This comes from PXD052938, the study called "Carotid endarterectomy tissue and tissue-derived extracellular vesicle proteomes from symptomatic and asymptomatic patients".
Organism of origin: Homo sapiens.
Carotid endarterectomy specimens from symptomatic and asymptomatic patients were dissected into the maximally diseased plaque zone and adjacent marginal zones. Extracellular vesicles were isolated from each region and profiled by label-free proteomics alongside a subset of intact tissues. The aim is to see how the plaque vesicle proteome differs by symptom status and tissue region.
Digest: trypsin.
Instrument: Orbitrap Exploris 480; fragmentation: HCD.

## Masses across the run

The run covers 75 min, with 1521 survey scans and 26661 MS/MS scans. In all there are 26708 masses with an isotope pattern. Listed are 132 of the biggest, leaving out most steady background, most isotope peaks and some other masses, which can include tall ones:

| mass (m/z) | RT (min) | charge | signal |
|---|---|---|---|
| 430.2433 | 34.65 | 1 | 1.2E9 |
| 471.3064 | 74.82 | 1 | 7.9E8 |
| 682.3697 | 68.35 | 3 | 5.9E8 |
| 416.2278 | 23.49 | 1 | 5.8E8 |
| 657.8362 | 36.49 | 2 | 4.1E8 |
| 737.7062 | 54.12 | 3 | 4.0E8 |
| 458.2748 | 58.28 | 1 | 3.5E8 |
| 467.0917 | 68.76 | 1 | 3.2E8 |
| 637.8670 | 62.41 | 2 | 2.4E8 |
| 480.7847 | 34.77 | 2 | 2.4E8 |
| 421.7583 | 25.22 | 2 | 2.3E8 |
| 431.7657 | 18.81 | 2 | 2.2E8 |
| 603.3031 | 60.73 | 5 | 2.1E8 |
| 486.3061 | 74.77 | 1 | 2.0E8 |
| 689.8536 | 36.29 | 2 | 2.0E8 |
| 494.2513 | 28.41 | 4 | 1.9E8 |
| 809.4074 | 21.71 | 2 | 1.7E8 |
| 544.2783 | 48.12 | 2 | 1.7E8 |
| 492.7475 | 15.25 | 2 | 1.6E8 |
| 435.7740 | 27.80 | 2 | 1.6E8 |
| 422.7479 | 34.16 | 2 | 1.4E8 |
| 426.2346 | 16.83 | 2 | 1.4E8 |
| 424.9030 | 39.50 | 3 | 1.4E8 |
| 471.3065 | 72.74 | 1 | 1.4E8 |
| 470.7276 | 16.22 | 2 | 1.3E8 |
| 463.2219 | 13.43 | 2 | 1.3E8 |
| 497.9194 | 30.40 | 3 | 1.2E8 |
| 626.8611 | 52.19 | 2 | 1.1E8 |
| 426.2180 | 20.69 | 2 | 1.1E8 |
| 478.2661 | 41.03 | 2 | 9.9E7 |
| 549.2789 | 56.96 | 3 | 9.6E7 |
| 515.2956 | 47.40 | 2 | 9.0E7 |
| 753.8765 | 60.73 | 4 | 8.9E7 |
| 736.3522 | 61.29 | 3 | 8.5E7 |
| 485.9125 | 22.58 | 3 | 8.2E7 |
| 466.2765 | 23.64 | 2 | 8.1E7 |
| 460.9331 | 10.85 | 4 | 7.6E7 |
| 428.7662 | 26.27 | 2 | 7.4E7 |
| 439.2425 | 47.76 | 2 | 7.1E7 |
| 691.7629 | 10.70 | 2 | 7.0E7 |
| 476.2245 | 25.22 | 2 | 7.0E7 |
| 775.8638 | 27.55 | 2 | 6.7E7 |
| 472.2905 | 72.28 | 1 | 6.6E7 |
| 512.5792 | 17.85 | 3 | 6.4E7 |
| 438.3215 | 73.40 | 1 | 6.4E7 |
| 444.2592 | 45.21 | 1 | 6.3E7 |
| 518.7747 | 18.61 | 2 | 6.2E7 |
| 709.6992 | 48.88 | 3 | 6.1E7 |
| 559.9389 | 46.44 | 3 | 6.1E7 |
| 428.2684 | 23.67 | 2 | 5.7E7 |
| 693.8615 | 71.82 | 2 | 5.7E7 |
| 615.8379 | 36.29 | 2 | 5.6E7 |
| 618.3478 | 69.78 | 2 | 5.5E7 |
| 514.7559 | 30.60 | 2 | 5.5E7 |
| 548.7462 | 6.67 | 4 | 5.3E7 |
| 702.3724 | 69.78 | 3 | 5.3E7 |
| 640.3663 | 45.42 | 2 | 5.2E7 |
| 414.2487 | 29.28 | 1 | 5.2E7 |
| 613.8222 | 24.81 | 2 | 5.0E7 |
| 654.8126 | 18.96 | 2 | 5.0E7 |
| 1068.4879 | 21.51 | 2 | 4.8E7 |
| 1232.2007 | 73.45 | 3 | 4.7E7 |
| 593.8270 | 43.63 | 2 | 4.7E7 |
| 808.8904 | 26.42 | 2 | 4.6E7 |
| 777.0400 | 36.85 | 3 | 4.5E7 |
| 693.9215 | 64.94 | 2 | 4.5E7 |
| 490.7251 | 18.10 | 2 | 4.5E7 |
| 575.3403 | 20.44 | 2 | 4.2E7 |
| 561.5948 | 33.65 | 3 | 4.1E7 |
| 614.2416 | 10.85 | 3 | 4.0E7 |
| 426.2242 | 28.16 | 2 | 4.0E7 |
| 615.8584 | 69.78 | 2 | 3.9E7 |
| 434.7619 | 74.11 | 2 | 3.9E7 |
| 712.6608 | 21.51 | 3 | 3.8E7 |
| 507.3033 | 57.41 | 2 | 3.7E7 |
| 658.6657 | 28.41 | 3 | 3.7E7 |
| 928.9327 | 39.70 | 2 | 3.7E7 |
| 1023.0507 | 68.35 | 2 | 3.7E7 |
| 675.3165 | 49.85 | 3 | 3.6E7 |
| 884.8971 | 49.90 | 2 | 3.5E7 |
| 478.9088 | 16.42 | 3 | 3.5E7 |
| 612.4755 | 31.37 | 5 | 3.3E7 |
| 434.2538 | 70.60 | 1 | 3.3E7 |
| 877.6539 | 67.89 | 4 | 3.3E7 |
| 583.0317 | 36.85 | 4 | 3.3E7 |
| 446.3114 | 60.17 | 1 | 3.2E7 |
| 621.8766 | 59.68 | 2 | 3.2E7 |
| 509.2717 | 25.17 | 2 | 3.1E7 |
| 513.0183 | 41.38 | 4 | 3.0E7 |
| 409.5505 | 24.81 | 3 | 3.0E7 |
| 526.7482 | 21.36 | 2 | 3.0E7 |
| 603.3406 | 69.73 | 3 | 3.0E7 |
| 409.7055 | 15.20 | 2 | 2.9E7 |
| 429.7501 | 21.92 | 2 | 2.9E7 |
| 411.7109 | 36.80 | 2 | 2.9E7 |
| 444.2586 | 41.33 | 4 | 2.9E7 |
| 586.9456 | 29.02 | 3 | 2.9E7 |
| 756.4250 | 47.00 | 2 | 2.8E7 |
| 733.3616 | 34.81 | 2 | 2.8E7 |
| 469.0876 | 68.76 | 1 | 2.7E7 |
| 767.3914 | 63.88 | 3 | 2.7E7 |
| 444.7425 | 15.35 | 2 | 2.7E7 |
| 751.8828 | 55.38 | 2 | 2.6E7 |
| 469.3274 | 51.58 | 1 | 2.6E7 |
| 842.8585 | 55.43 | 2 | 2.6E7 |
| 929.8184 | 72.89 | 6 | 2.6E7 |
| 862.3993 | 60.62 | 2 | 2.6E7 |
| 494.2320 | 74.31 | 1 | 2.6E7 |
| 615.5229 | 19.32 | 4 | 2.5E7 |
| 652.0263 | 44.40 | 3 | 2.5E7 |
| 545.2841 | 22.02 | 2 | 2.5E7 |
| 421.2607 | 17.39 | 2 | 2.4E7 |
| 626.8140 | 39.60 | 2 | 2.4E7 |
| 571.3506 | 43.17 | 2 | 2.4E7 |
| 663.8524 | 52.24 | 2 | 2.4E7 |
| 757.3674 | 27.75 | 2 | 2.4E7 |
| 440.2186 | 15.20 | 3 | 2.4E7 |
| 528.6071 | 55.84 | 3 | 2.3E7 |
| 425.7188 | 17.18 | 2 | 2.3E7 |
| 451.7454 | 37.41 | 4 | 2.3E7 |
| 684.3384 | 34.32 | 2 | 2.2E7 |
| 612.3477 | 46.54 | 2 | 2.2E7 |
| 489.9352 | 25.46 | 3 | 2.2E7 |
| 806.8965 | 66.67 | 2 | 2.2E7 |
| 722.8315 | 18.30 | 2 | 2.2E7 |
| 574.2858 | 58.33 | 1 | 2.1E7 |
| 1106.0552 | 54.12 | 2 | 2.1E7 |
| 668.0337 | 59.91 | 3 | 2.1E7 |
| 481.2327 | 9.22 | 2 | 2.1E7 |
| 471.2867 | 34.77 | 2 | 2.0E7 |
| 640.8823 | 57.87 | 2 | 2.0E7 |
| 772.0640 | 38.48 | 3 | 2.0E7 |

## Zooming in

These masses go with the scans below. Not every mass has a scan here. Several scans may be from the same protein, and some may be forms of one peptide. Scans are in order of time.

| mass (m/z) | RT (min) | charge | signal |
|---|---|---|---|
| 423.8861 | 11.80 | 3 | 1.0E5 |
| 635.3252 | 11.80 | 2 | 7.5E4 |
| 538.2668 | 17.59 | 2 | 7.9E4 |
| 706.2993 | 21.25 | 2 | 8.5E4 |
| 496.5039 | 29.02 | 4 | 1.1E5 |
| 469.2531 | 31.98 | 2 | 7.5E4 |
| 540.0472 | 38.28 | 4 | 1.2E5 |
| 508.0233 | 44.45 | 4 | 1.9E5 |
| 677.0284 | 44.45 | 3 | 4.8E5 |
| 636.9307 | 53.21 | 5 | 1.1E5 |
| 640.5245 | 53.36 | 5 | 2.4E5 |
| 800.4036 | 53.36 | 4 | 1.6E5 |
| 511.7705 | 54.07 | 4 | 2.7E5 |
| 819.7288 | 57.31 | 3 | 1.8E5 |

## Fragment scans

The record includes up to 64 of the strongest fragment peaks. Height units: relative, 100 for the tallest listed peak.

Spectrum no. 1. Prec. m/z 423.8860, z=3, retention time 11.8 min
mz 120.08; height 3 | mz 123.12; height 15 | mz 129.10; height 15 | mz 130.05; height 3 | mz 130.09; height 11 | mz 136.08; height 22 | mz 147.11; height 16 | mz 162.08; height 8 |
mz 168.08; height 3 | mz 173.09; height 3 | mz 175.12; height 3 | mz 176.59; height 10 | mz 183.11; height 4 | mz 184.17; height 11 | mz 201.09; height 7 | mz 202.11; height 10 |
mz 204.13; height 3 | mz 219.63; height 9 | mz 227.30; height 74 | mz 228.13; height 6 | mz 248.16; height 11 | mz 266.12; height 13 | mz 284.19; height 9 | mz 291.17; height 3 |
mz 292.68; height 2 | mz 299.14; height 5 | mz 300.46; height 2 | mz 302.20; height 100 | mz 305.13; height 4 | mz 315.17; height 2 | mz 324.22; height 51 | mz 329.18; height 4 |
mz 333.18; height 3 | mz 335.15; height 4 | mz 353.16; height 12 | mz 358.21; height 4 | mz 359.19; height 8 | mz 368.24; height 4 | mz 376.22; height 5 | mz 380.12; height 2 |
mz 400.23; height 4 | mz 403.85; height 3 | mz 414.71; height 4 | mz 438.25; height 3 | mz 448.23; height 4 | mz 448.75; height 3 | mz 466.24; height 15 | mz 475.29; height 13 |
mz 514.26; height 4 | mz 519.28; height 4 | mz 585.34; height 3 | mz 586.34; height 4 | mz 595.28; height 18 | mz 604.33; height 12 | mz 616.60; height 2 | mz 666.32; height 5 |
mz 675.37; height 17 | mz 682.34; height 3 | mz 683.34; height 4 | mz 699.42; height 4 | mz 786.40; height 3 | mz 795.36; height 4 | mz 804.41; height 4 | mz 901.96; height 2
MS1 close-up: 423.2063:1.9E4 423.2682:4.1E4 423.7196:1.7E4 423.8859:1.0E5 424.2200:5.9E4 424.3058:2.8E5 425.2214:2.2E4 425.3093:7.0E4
Hits: {"HQSLEAEVQTK": "99%"}
Fragment assignments: 129.10 [y1-18] | 130.09 [y1-17] | 147.11 [y1] | 168.08 [b3-18^2] | 248.16 [y2] | 266.12 [b2] | 329.18 [y6-18^2] | 335.15 [b3-18] | 353.16 [b3] | 358.21 [y3-18] | 359.19 [y3-17] | 376.22 [y3] | 438.25 [a4] | 448.23 [b4-18] | 466.24 [b4] | 475.29 [y4] | 595.28 [b5] | 604.33 [y5] | 666.32 [b6] | 675.37 [y6] | 786.40 [y7-18] | 795.36 [b7] | 804.41 [y7]

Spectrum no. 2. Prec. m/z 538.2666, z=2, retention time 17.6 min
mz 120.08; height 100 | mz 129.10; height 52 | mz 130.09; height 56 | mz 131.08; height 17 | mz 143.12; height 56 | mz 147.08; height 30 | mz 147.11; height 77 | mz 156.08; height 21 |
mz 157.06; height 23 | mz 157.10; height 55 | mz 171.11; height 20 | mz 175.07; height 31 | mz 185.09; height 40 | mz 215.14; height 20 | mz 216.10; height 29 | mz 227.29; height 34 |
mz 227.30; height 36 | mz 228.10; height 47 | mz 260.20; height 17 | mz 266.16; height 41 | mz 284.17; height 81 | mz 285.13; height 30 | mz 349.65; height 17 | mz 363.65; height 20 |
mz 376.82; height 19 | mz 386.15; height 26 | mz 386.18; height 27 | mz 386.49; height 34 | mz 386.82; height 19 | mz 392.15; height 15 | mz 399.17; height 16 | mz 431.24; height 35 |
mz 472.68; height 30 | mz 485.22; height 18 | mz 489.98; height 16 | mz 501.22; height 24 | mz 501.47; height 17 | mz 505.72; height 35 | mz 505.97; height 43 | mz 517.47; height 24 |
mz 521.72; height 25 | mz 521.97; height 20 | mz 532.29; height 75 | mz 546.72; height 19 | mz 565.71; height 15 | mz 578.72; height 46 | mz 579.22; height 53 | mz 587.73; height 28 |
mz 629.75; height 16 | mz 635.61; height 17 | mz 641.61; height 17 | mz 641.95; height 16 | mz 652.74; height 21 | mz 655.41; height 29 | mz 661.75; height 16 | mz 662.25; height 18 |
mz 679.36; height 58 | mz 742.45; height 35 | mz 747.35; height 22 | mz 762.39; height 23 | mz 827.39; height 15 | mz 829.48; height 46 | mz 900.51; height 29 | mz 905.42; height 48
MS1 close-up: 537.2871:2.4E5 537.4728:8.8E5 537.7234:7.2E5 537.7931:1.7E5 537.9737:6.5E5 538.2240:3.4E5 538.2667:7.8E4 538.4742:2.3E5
Hits: {"GISANEEDLK": "70%"}
Fragment assignments: 129.10 [y1-18] | 130.09 [y1-17] | 143.12 [a2] | 147.11 [y1] | 171.11 [b2] | 260.20 [y2] | 747.35 [y6] | 905.42 [y8]

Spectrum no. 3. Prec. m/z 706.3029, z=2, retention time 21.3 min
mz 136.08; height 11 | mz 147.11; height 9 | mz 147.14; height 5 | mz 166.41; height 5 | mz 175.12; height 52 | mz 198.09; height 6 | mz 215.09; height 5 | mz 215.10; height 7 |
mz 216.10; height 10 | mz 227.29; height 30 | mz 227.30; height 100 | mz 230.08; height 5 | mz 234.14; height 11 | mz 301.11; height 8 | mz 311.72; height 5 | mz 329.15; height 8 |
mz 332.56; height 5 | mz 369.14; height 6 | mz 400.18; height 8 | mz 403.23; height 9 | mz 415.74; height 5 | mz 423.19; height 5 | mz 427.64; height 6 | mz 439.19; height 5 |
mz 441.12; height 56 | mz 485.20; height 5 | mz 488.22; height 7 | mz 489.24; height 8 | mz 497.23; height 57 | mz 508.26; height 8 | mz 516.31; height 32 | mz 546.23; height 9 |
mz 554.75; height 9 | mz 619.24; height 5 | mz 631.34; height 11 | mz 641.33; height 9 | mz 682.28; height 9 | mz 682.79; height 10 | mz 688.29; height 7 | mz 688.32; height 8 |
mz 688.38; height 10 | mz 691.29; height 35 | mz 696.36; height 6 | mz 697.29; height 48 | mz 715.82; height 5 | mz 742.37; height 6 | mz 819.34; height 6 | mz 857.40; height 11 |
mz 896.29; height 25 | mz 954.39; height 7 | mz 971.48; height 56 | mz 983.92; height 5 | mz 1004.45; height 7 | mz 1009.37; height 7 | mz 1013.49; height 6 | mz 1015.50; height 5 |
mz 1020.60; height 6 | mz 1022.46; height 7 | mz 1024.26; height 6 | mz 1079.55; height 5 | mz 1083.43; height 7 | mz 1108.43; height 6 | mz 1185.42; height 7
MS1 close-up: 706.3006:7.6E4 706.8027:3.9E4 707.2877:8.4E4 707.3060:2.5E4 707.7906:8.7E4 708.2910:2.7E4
Hits: {"SSEDPNEDIVER with a sodium ion in place of a proton (+21.982 Da) (unlocalised)": "90%"}
Fragment assignments: 175.12 [y1] | 403.23 [y3] | 441.12 [b4] | 516.31 [y4] | 631.34 [y5] | 697.29 [precursor-18^2] | 742.37 [y6-18] | 857.40 [y7-17] | 896.29 [b8] | 971.48 [y8] | 1009.37 [b9]

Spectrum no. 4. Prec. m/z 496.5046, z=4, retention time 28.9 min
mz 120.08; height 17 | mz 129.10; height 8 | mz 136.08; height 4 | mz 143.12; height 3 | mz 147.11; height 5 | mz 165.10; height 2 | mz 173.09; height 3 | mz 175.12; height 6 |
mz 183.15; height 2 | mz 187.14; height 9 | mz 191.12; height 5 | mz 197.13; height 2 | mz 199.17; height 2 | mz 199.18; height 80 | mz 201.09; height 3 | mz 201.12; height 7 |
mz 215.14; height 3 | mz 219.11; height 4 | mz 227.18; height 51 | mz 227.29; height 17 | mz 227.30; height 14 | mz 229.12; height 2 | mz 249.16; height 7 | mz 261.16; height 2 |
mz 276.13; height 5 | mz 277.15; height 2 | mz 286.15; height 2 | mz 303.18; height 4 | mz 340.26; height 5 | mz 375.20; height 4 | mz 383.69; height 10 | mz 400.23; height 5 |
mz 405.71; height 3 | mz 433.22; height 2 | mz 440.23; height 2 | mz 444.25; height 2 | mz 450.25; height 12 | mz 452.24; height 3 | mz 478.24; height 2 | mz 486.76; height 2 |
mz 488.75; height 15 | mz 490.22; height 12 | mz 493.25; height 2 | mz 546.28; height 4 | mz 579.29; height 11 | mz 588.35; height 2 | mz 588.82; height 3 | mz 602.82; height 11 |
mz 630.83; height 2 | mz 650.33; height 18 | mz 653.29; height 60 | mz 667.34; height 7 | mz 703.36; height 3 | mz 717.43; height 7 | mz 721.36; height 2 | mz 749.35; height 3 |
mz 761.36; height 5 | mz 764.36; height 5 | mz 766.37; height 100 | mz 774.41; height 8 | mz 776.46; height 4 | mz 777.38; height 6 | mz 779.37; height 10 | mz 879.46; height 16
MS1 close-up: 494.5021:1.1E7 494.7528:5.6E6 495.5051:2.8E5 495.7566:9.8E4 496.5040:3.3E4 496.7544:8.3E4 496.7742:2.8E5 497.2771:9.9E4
Hits: {"KRDPPSEPSPLEAEFQR": "99%"}
Fragment assignments: 120.08 [imm. F] | 175.12 [y1] | 286.15 [y2-17] | 303.18 [y2] | 400.23 [b3] | 405.71 [b7^2] | 433.22 [y3-17] | 450.25 [y3] | 488.75 [b9-18^2] | 546.28 [b10^2] | 579.29 [y4] | 602.82 [b11^2] | 650.33 [y5] | 667.34 [b12^2] | 761.36 [y6-18] | 779.37 [y6]

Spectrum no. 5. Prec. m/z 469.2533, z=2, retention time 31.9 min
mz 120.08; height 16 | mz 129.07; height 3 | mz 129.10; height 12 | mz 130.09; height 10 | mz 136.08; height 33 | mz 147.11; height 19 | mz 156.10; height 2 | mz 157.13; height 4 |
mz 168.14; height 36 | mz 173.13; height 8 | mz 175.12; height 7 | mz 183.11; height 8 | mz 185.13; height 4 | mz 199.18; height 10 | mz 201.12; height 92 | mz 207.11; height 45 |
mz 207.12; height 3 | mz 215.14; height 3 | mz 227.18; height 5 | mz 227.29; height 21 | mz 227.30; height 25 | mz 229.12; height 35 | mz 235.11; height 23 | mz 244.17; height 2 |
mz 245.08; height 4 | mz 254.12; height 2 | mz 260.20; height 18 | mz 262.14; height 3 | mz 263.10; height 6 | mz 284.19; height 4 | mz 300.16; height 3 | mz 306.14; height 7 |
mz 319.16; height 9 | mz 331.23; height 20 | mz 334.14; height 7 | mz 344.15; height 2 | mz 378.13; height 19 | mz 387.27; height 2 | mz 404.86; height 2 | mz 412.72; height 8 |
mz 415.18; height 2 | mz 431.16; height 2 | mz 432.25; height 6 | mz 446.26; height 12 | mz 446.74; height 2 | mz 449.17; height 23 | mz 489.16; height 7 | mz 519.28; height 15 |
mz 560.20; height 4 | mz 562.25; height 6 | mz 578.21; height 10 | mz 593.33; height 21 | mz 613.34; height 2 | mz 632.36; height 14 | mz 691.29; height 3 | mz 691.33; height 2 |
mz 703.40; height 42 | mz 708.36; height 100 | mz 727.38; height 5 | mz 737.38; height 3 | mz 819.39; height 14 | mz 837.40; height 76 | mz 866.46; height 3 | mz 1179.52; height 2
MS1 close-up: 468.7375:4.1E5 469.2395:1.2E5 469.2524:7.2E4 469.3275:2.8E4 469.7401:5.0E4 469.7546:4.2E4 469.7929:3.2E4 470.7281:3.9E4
Hits: {"AYALSLGDK": "99%"}
Fragment assignments: 129.10 [y1-18] | 130.09 [y1-17] | 136.08 [imm. Y] | 147.11 [y1] | 207.11 [a2] | 235.11 [b2] | 262.14 [y2] | 306.14 [b3] | 319.16 [y3] | 432.25 [y4] | 519.28 [y5] | 632.36 [y6] | 703.40 [y7] | 866.46 [y8]

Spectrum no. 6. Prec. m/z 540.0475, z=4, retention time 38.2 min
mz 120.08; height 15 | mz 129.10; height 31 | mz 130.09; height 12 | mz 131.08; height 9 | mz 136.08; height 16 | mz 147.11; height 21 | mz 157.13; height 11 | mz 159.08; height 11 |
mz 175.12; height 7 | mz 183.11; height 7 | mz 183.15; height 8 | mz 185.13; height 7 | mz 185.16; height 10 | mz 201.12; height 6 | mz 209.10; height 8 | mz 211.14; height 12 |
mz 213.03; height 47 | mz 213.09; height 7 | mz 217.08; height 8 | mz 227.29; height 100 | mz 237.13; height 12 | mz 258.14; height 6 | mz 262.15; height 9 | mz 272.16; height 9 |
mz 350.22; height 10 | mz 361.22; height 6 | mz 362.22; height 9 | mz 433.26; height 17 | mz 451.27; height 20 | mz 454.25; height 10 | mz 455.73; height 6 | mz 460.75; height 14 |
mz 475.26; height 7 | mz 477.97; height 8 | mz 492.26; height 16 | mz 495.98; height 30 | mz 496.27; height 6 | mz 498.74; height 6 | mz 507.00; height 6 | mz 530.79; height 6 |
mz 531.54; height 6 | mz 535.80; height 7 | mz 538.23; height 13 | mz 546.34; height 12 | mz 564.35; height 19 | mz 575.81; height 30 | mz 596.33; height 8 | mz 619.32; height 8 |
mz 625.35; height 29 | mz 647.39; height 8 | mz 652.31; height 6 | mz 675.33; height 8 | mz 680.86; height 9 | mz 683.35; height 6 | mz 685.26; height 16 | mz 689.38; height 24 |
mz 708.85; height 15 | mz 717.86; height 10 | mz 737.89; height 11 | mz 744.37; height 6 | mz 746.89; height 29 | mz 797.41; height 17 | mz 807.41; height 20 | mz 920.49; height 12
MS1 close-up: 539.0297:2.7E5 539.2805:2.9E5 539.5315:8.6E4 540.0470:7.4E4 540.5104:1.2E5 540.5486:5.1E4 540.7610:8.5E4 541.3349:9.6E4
Hits: {"HVLTLTDQVTRFNEEVKK": "99%"}
Fragment assignments: 120.08 [imm. F] | 129.10 [y1-18] | 130.09 [y1-17] | 147.11 [y1] | 237.13 [b2] | 350.22 [b3] | 433.26 [b4-18] | 451.27 [b4] | 535.80 [precursor-17^4] | 546.34 [b5-18] | 564.35 [b5] | 575.81 [y9^2] | 625.35 [y10^2] | 647.39 [b6-18] | 680.86 [y11-17^2] | 689.38 [y11^2] | 737.89 [y12-18^2] | 746.89 [y12^2] | 797.41 [y13^2]

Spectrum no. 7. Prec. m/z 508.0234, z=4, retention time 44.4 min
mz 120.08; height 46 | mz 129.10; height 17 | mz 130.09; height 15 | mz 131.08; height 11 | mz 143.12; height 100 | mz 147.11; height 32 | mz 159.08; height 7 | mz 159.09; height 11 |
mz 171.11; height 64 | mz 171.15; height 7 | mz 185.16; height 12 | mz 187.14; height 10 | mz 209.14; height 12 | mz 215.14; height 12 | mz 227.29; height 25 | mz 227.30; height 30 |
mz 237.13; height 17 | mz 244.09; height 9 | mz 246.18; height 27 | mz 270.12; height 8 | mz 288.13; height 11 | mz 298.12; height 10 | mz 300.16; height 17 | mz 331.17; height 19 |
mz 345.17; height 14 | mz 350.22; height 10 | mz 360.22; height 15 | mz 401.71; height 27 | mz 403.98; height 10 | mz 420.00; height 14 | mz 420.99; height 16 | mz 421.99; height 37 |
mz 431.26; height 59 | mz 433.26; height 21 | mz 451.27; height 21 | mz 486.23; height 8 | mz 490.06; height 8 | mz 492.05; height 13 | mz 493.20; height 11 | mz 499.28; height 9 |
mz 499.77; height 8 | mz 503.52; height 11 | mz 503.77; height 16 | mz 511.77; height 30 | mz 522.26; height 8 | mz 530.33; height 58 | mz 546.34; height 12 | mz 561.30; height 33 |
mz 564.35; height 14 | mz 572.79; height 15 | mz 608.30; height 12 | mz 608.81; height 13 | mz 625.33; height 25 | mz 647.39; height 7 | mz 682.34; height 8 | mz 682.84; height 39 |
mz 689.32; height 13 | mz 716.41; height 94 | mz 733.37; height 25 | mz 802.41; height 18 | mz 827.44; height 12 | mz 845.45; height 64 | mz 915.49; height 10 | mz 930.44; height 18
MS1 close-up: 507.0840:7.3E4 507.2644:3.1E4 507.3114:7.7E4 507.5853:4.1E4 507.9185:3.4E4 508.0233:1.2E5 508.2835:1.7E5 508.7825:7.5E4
Against scan 6, this peptide measures about 128.10 Da lighter. Shared peaks include that scan's b2, b3, b4, b5 and y1. Moved by the same mass, divided by the ion's charge: scan 6's y9^2 to 511.77 (y8^2 here), y10^2 to 561.30 (y9^2 here), y11^2 to 625.33 (y10^2 here), y12^2 to 682.84 (y11^2 here), y13^2 to 733.37 (y12^2 here).
Hits: {"HVLTLTDQVTRFNEEVK": "99%"}
Fragment assignments: 120.08 [imm. F] | 129.10 [y1-18] | 130.09 [y1-17] | 147.11 [y1] | 209.14 [a2] | 237.13 [b2] | 246.18 [y2] | 350.22 [b3] | 433.26 [b4-18] | 451.27 [b4] | 503.52 [precursor-18^4] | 503.77 [precursor-17^4] | 511.77 [y8^2] | 546.34 [b5-18] | 561.30 [y9^2] | 564.35 [b5] | 625.33 [y10^2] | 647.39 [b6-18] | 682.84 [y11^2] | 733.37 [y12^2]

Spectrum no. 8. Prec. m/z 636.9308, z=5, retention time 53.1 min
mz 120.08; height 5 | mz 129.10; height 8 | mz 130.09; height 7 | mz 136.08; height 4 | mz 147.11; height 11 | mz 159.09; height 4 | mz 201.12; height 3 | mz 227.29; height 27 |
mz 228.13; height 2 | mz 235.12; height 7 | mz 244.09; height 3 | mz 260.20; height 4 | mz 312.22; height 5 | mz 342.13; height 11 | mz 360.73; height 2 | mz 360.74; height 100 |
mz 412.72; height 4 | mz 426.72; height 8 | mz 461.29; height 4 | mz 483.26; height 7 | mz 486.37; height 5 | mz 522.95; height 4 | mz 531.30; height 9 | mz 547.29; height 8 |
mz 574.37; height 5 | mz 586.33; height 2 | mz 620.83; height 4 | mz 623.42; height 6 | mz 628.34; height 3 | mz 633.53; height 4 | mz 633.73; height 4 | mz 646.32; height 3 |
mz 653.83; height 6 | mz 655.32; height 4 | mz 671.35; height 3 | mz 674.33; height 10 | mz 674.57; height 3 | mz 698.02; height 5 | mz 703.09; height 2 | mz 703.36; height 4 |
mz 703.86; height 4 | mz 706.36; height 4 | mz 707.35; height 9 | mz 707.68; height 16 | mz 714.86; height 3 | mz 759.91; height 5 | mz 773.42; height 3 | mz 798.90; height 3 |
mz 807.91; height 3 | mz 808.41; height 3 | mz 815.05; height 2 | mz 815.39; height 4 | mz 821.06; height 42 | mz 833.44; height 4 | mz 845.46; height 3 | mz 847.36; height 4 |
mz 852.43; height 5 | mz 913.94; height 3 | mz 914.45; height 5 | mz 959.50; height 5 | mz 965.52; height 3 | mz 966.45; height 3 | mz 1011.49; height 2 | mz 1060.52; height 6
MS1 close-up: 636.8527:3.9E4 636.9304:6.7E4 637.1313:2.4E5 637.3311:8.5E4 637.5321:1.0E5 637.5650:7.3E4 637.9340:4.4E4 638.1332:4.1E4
Hits: {"ATGREVTHIQFTSWPDHGVPEDPHLLLK": "99%"}
Fragment assignments: 120.08 [imm. F] | 129.10 [y1-18] | 130.09 [y1-17] | 147.11 [y1] | 159.09 [imm. W] | 201.12 [int(VT)] | 235.12 [int(PH)] | 260.20 [y2] | 312.22 [y5^2] | 342.13 [int(PED)] | 360.74 [y6^2] | 426.72 [b8^2] | 461.29 [int(PHLL)] | 483.26 [b9^2] | 486.37 [y4] | 522.95 [y14^3] | 531.30 [y9^2] | 547.29 [b10^2] | 574.37 [int(PHLLL)] | 620.83 [b11^2] | 623.42 [y5] | 633.53 [precursor-17^5] | 633.73 [precursor-17^5 13C] | 655.32 [b17^3] | 671.35 [b12^2] | 674.33 [b18^3] | 707.35 [b19^3] | 707.68 [b19^3 13C] | 714.86 [b13^2] | 798.90 [b14-18^2] | 807.91 [b14^2] | 808.41 [b14^2 13C] | 821.06 [b22^3] | 852.43 [b8] | 913.94 [b16^2] | 914.45 [b16^2 13C] | 965.52 [b9] | 1060.52 [b19^2]

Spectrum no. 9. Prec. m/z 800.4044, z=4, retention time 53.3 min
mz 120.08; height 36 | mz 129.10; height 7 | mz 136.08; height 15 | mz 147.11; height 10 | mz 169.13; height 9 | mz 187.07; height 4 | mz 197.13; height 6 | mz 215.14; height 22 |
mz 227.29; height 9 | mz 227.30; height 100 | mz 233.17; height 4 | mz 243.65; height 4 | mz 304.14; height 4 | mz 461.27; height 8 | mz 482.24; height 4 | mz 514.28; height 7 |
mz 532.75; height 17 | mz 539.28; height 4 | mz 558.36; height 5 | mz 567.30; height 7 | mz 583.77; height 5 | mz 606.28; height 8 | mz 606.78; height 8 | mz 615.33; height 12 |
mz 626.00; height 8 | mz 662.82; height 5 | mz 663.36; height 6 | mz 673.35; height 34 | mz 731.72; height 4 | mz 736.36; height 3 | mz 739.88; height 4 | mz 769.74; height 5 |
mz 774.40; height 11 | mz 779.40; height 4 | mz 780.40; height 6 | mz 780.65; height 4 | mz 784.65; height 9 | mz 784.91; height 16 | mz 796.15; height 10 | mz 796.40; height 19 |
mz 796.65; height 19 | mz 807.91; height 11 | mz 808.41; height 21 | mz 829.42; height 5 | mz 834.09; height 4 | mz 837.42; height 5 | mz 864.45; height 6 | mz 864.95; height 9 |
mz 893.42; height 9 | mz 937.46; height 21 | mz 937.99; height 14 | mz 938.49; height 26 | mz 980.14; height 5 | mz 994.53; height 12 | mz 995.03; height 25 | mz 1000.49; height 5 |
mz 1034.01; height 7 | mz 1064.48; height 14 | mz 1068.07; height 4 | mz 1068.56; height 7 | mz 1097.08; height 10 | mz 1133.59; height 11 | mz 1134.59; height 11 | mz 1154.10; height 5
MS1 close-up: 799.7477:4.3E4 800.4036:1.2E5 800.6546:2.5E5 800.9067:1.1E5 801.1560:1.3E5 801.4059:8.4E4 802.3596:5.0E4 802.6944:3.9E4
Hits: {"RM[Oxidation]PITYDNGFLFIHTDKPVYTPDQSVK": "99%"}
Fragment assignments: 120.08 [imm. F] | 129.10 [y1-18] | 136.08 [imm. Y] | 147.11 [y1] | 169.13 [int(PV-28)] | 197.13 [int(PV)] | 215.14 [int(IT)] | 304.14 [b2] | 461.27 [y4] | 482.24 [int(HTDK)] | 514.28 [b4] | 532.75 [b9^2] | 567.30 [y10^2] | 606.28 [b10^2] | 606.78 [b10^2 13C] | 615.33 [b5] | 662.82 [b11^2] | 663.36 [y17^3] | 673.35 [y6] | 736.36 [b12^2] | 774.40 [y7] | 796.15 [precursor-17^4] | 796.40 [precursor-17^4 13C] | 796.65 [precursor-17^4 13C2] | 807.91 [y14^2] | 808.41 [y14^2 13C] | 829.42 [b7-64] | 864.45 [y15^2] | 864.95 [y15^2 13C] | 893.42 [b7] | 937.46 [y8] | 937.99 [y16^2] | 938.49 [y16^2 13C] | 994.53 [y17^2] | 995.03 [y17^2 13C] | 1000.49 [b9-64] | 1064.48 [b9] | 1068.07 [y18^2] | 1068.56 [y18^2 13C] | 1133.59 [y10] | 1134.59 [y10 13C]

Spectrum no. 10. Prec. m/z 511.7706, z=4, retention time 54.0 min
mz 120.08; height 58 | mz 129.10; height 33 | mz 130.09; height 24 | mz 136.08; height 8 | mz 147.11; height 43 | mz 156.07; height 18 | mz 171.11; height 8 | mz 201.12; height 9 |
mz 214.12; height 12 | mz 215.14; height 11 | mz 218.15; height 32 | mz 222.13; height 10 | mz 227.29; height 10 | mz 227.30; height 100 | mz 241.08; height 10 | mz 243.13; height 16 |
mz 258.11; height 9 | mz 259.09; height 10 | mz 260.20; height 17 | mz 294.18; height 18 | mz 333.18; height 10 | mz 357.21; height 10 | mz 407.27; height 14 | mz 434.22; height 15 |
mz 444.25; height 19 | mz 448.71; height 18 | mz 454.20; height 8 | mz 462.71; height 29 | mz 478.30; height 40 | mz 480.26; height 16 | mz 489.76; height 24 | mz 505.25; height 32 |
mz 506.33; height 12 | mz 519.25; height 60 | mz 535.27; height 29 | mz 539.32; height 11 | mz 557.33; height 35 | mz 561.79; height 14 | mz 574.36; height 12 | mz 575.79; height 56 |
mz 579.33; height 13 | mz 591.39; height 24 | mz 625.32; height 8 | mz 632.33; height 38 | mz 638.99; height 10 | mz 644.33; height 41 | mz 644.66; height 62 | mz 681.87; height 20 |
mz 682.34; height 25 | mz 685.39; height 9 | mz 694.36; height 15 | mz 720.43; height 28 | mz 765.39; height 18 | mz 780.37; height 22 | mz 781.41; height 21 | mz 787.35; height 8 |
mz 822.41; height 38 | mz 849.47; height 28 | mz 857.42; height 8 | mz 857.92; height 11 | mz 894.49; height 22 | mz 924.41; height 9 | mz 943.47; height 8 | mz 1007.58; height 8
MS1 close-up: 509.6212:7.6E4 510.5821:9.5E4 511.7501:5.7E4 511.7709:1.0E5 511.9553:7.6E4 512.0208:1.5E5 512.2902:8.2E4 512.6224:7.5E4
Hits: {"IGWRNDASHLLVFTTDAK": "99%"}
Fragment assignments: 120.08 [imm. F] | 129.10 [y1-18] | 130.09 [y1-17] | 147.11 [y1] | 171.11 [b2] | 201.12 [y2-17] | 218.15 [y2] | 333.18 [y3] | 434.22 [y4] | 519.25 [b9^2] | 535.27 [y5] | 575.79 [b10^2] | 625.32 [y16^3] | 632.33 [b11^2] | 644.33 [y17^3] | 644.66 [y17^3 13C] | 681.87 [b12^2] | 682.34 [y6] | 781.41 [y7] | 894.49 [y8] | 1007.58 [y9]
Probable co-eluting peptide: KVESLQEEIAFLK/3 at m/z 511.96, with 260.20 [y2] | 357.21 [b3] | 407.27 [y3] | 444.25 [b4] | 478.30 [y4] | 557.33 [b5] | 591.39 [y5] | 685.39 [b6] | 720.43 [y6] | 849.47 [y7] | 943.47 [b8]

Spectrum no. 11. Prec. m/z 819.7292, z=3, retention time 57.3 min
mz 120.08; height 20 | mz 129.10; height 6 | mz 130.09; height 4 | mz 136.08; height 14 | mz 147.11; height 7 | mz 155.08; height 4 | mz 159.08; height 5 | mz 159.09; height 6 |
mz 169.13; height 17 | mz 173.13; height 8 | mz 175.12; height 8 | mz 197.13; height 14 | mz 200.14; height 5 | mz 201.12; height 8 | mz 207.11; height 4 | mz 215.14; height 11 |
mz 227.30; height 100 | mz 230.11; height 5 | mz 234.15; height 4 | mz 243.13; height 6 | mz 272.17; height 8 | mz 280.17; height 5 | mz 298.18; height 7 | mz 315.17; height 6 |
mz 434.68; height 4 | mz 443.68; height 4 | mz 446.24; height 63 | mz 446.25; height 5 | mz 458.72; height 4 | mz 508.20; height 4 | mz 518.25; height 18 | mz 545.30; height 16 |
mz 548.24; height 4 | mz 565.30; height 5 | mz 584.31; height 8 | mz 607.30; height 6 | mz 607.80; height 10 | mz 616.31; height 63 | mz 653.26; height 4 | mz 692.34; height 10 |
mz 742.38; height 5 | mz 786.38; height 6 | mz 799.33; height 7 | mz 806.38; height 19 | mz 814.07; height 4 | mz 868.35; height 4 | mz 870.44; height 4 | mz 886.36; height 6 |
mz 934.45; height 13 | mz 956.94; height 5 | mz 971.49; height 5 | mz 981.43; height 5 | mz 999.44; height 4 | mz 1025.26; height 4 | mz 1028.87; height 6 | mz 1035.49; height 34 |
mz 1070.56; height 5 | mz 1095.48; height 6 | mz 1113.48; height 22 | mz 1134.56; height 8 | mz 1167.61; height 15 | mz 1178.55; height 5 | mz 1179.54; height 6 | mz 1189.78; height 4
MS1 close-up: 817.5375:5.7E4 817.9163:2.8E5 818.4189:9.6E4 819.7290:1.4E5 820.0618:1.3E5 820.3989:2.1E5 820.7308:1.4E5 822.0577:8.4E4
Hits: {"FSDASYQSINIPVTQNM[Oxidation]VPSSR": "99%"}
Fragment assignments: 120.08 [imm. F] | 136.08 [imm. Y] | 159.08 [int(AS)] | 169.13 [int(PV-28)] | 173.13 [int(SI-28)] | 175.12 [y1] | 197.13 [int(PV)] | 201.12 [int(SI)] | 207.11 [a2] | 230.11 [int(TQ)] | 280.17 [int(PVT-18)] | 298.18 [int(PVT)] | 315.17 [int(SIN)] | 446.24 [y4] | 458.72 [y8-18^2] | 508.20 [b5] | 518.25 [y9^2] | 545.30 [y5] | 584.31 [y11-64^2] | 607.30 [y11-18^2] | 607.80 [y11-17^2] | 616.31 [y11^2] | 653.26 [b6-18] | 692.34 [y6] | 742.38 [y7-64] | 799.33 [b7] | 806.38 [y7] | 868.35 [b8-18] | 870.44 [y8-64] | 886.36 [b8] | 934.45 [y8] | 971.49 [y9-64] | 981.43 [b9-18] | 999.44 [b9] | 1035.49 [y9] | 1070.56 [y10-64] | 1095.48 [b10-18] | 1113.48 [b10] | 1134.56 [y10] | 1167.61 [y11-64]

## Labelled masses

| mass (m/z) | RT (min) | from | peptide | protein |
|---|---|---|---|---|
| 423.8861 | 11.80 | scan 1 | HQSLEAEVQTK | SPTA1 |
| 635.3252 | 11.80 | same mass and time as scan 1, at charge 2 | HQSLEAEVQTK | SPTA1 |
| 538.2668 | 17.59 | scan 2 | GISANEEDLK (uncertain) | C5, if the peptide is right |
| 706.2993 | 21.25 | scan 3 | SSEDPNEDIVER with a sodium ion in place of a proton (+21.982 Da); the site is not settled | JCHAIN |
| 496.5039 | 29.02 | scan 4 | KRDPPSEPSPLEAEFQR | PTPRC |
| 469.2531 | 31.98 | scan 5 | AYALSLGDK | C5 |
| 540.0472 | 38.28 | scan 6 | HVLTLTDQVTRFNEEVKK | ITGB3 |
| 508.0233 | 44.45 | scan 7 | HVLTLTDQVTRFNEEVK | ITGB3 |
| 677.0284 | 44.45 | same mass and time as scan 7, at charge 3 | HVLTLTDQVTRFNEEVK | ITGB3 |
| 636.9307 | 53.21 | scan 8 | ATGREVTHIQFTSWPDHGVPEDPHLLLK | PTPRC |
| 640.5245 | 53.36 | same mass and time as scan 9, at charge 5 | RM[Oxidation]PITYDNGFLFIHTDKPVYTPDQSVK | C5 |
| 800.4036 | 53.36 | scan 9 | RM[Oxidation]PITYDNGFLFIHTDKPVYTPDQSVK | C5 |
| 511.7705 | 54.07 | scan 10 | IGWRNDASHLLVFTTDAK | ITGB3 |
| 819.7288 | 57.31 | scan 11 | FSDASYQSINIPVTQNM[Oxidation]VPSSR | C5 |

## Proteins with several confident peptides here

- Scans 4 and 8: 2 peptides of Receptor-type tyrosine-protein phosphatase C (PTPRC, P08575). These scans cover residues 806-833 and 934-950 of its 1306 residues.
- Scans 5, 9 and 11: 3 peptides of Complement C5 (C5, P01031). These scans cover residues 116-142, 518-539 and 1192-1200 of its 1676 residues. Scan 2 may belong here too.
- Scans 6, 7 and 10: 3 peptides of Integrin beta-3 (ITGB3, P05106). These scans cover residues 218-235 and 262-279 of its 788 residues.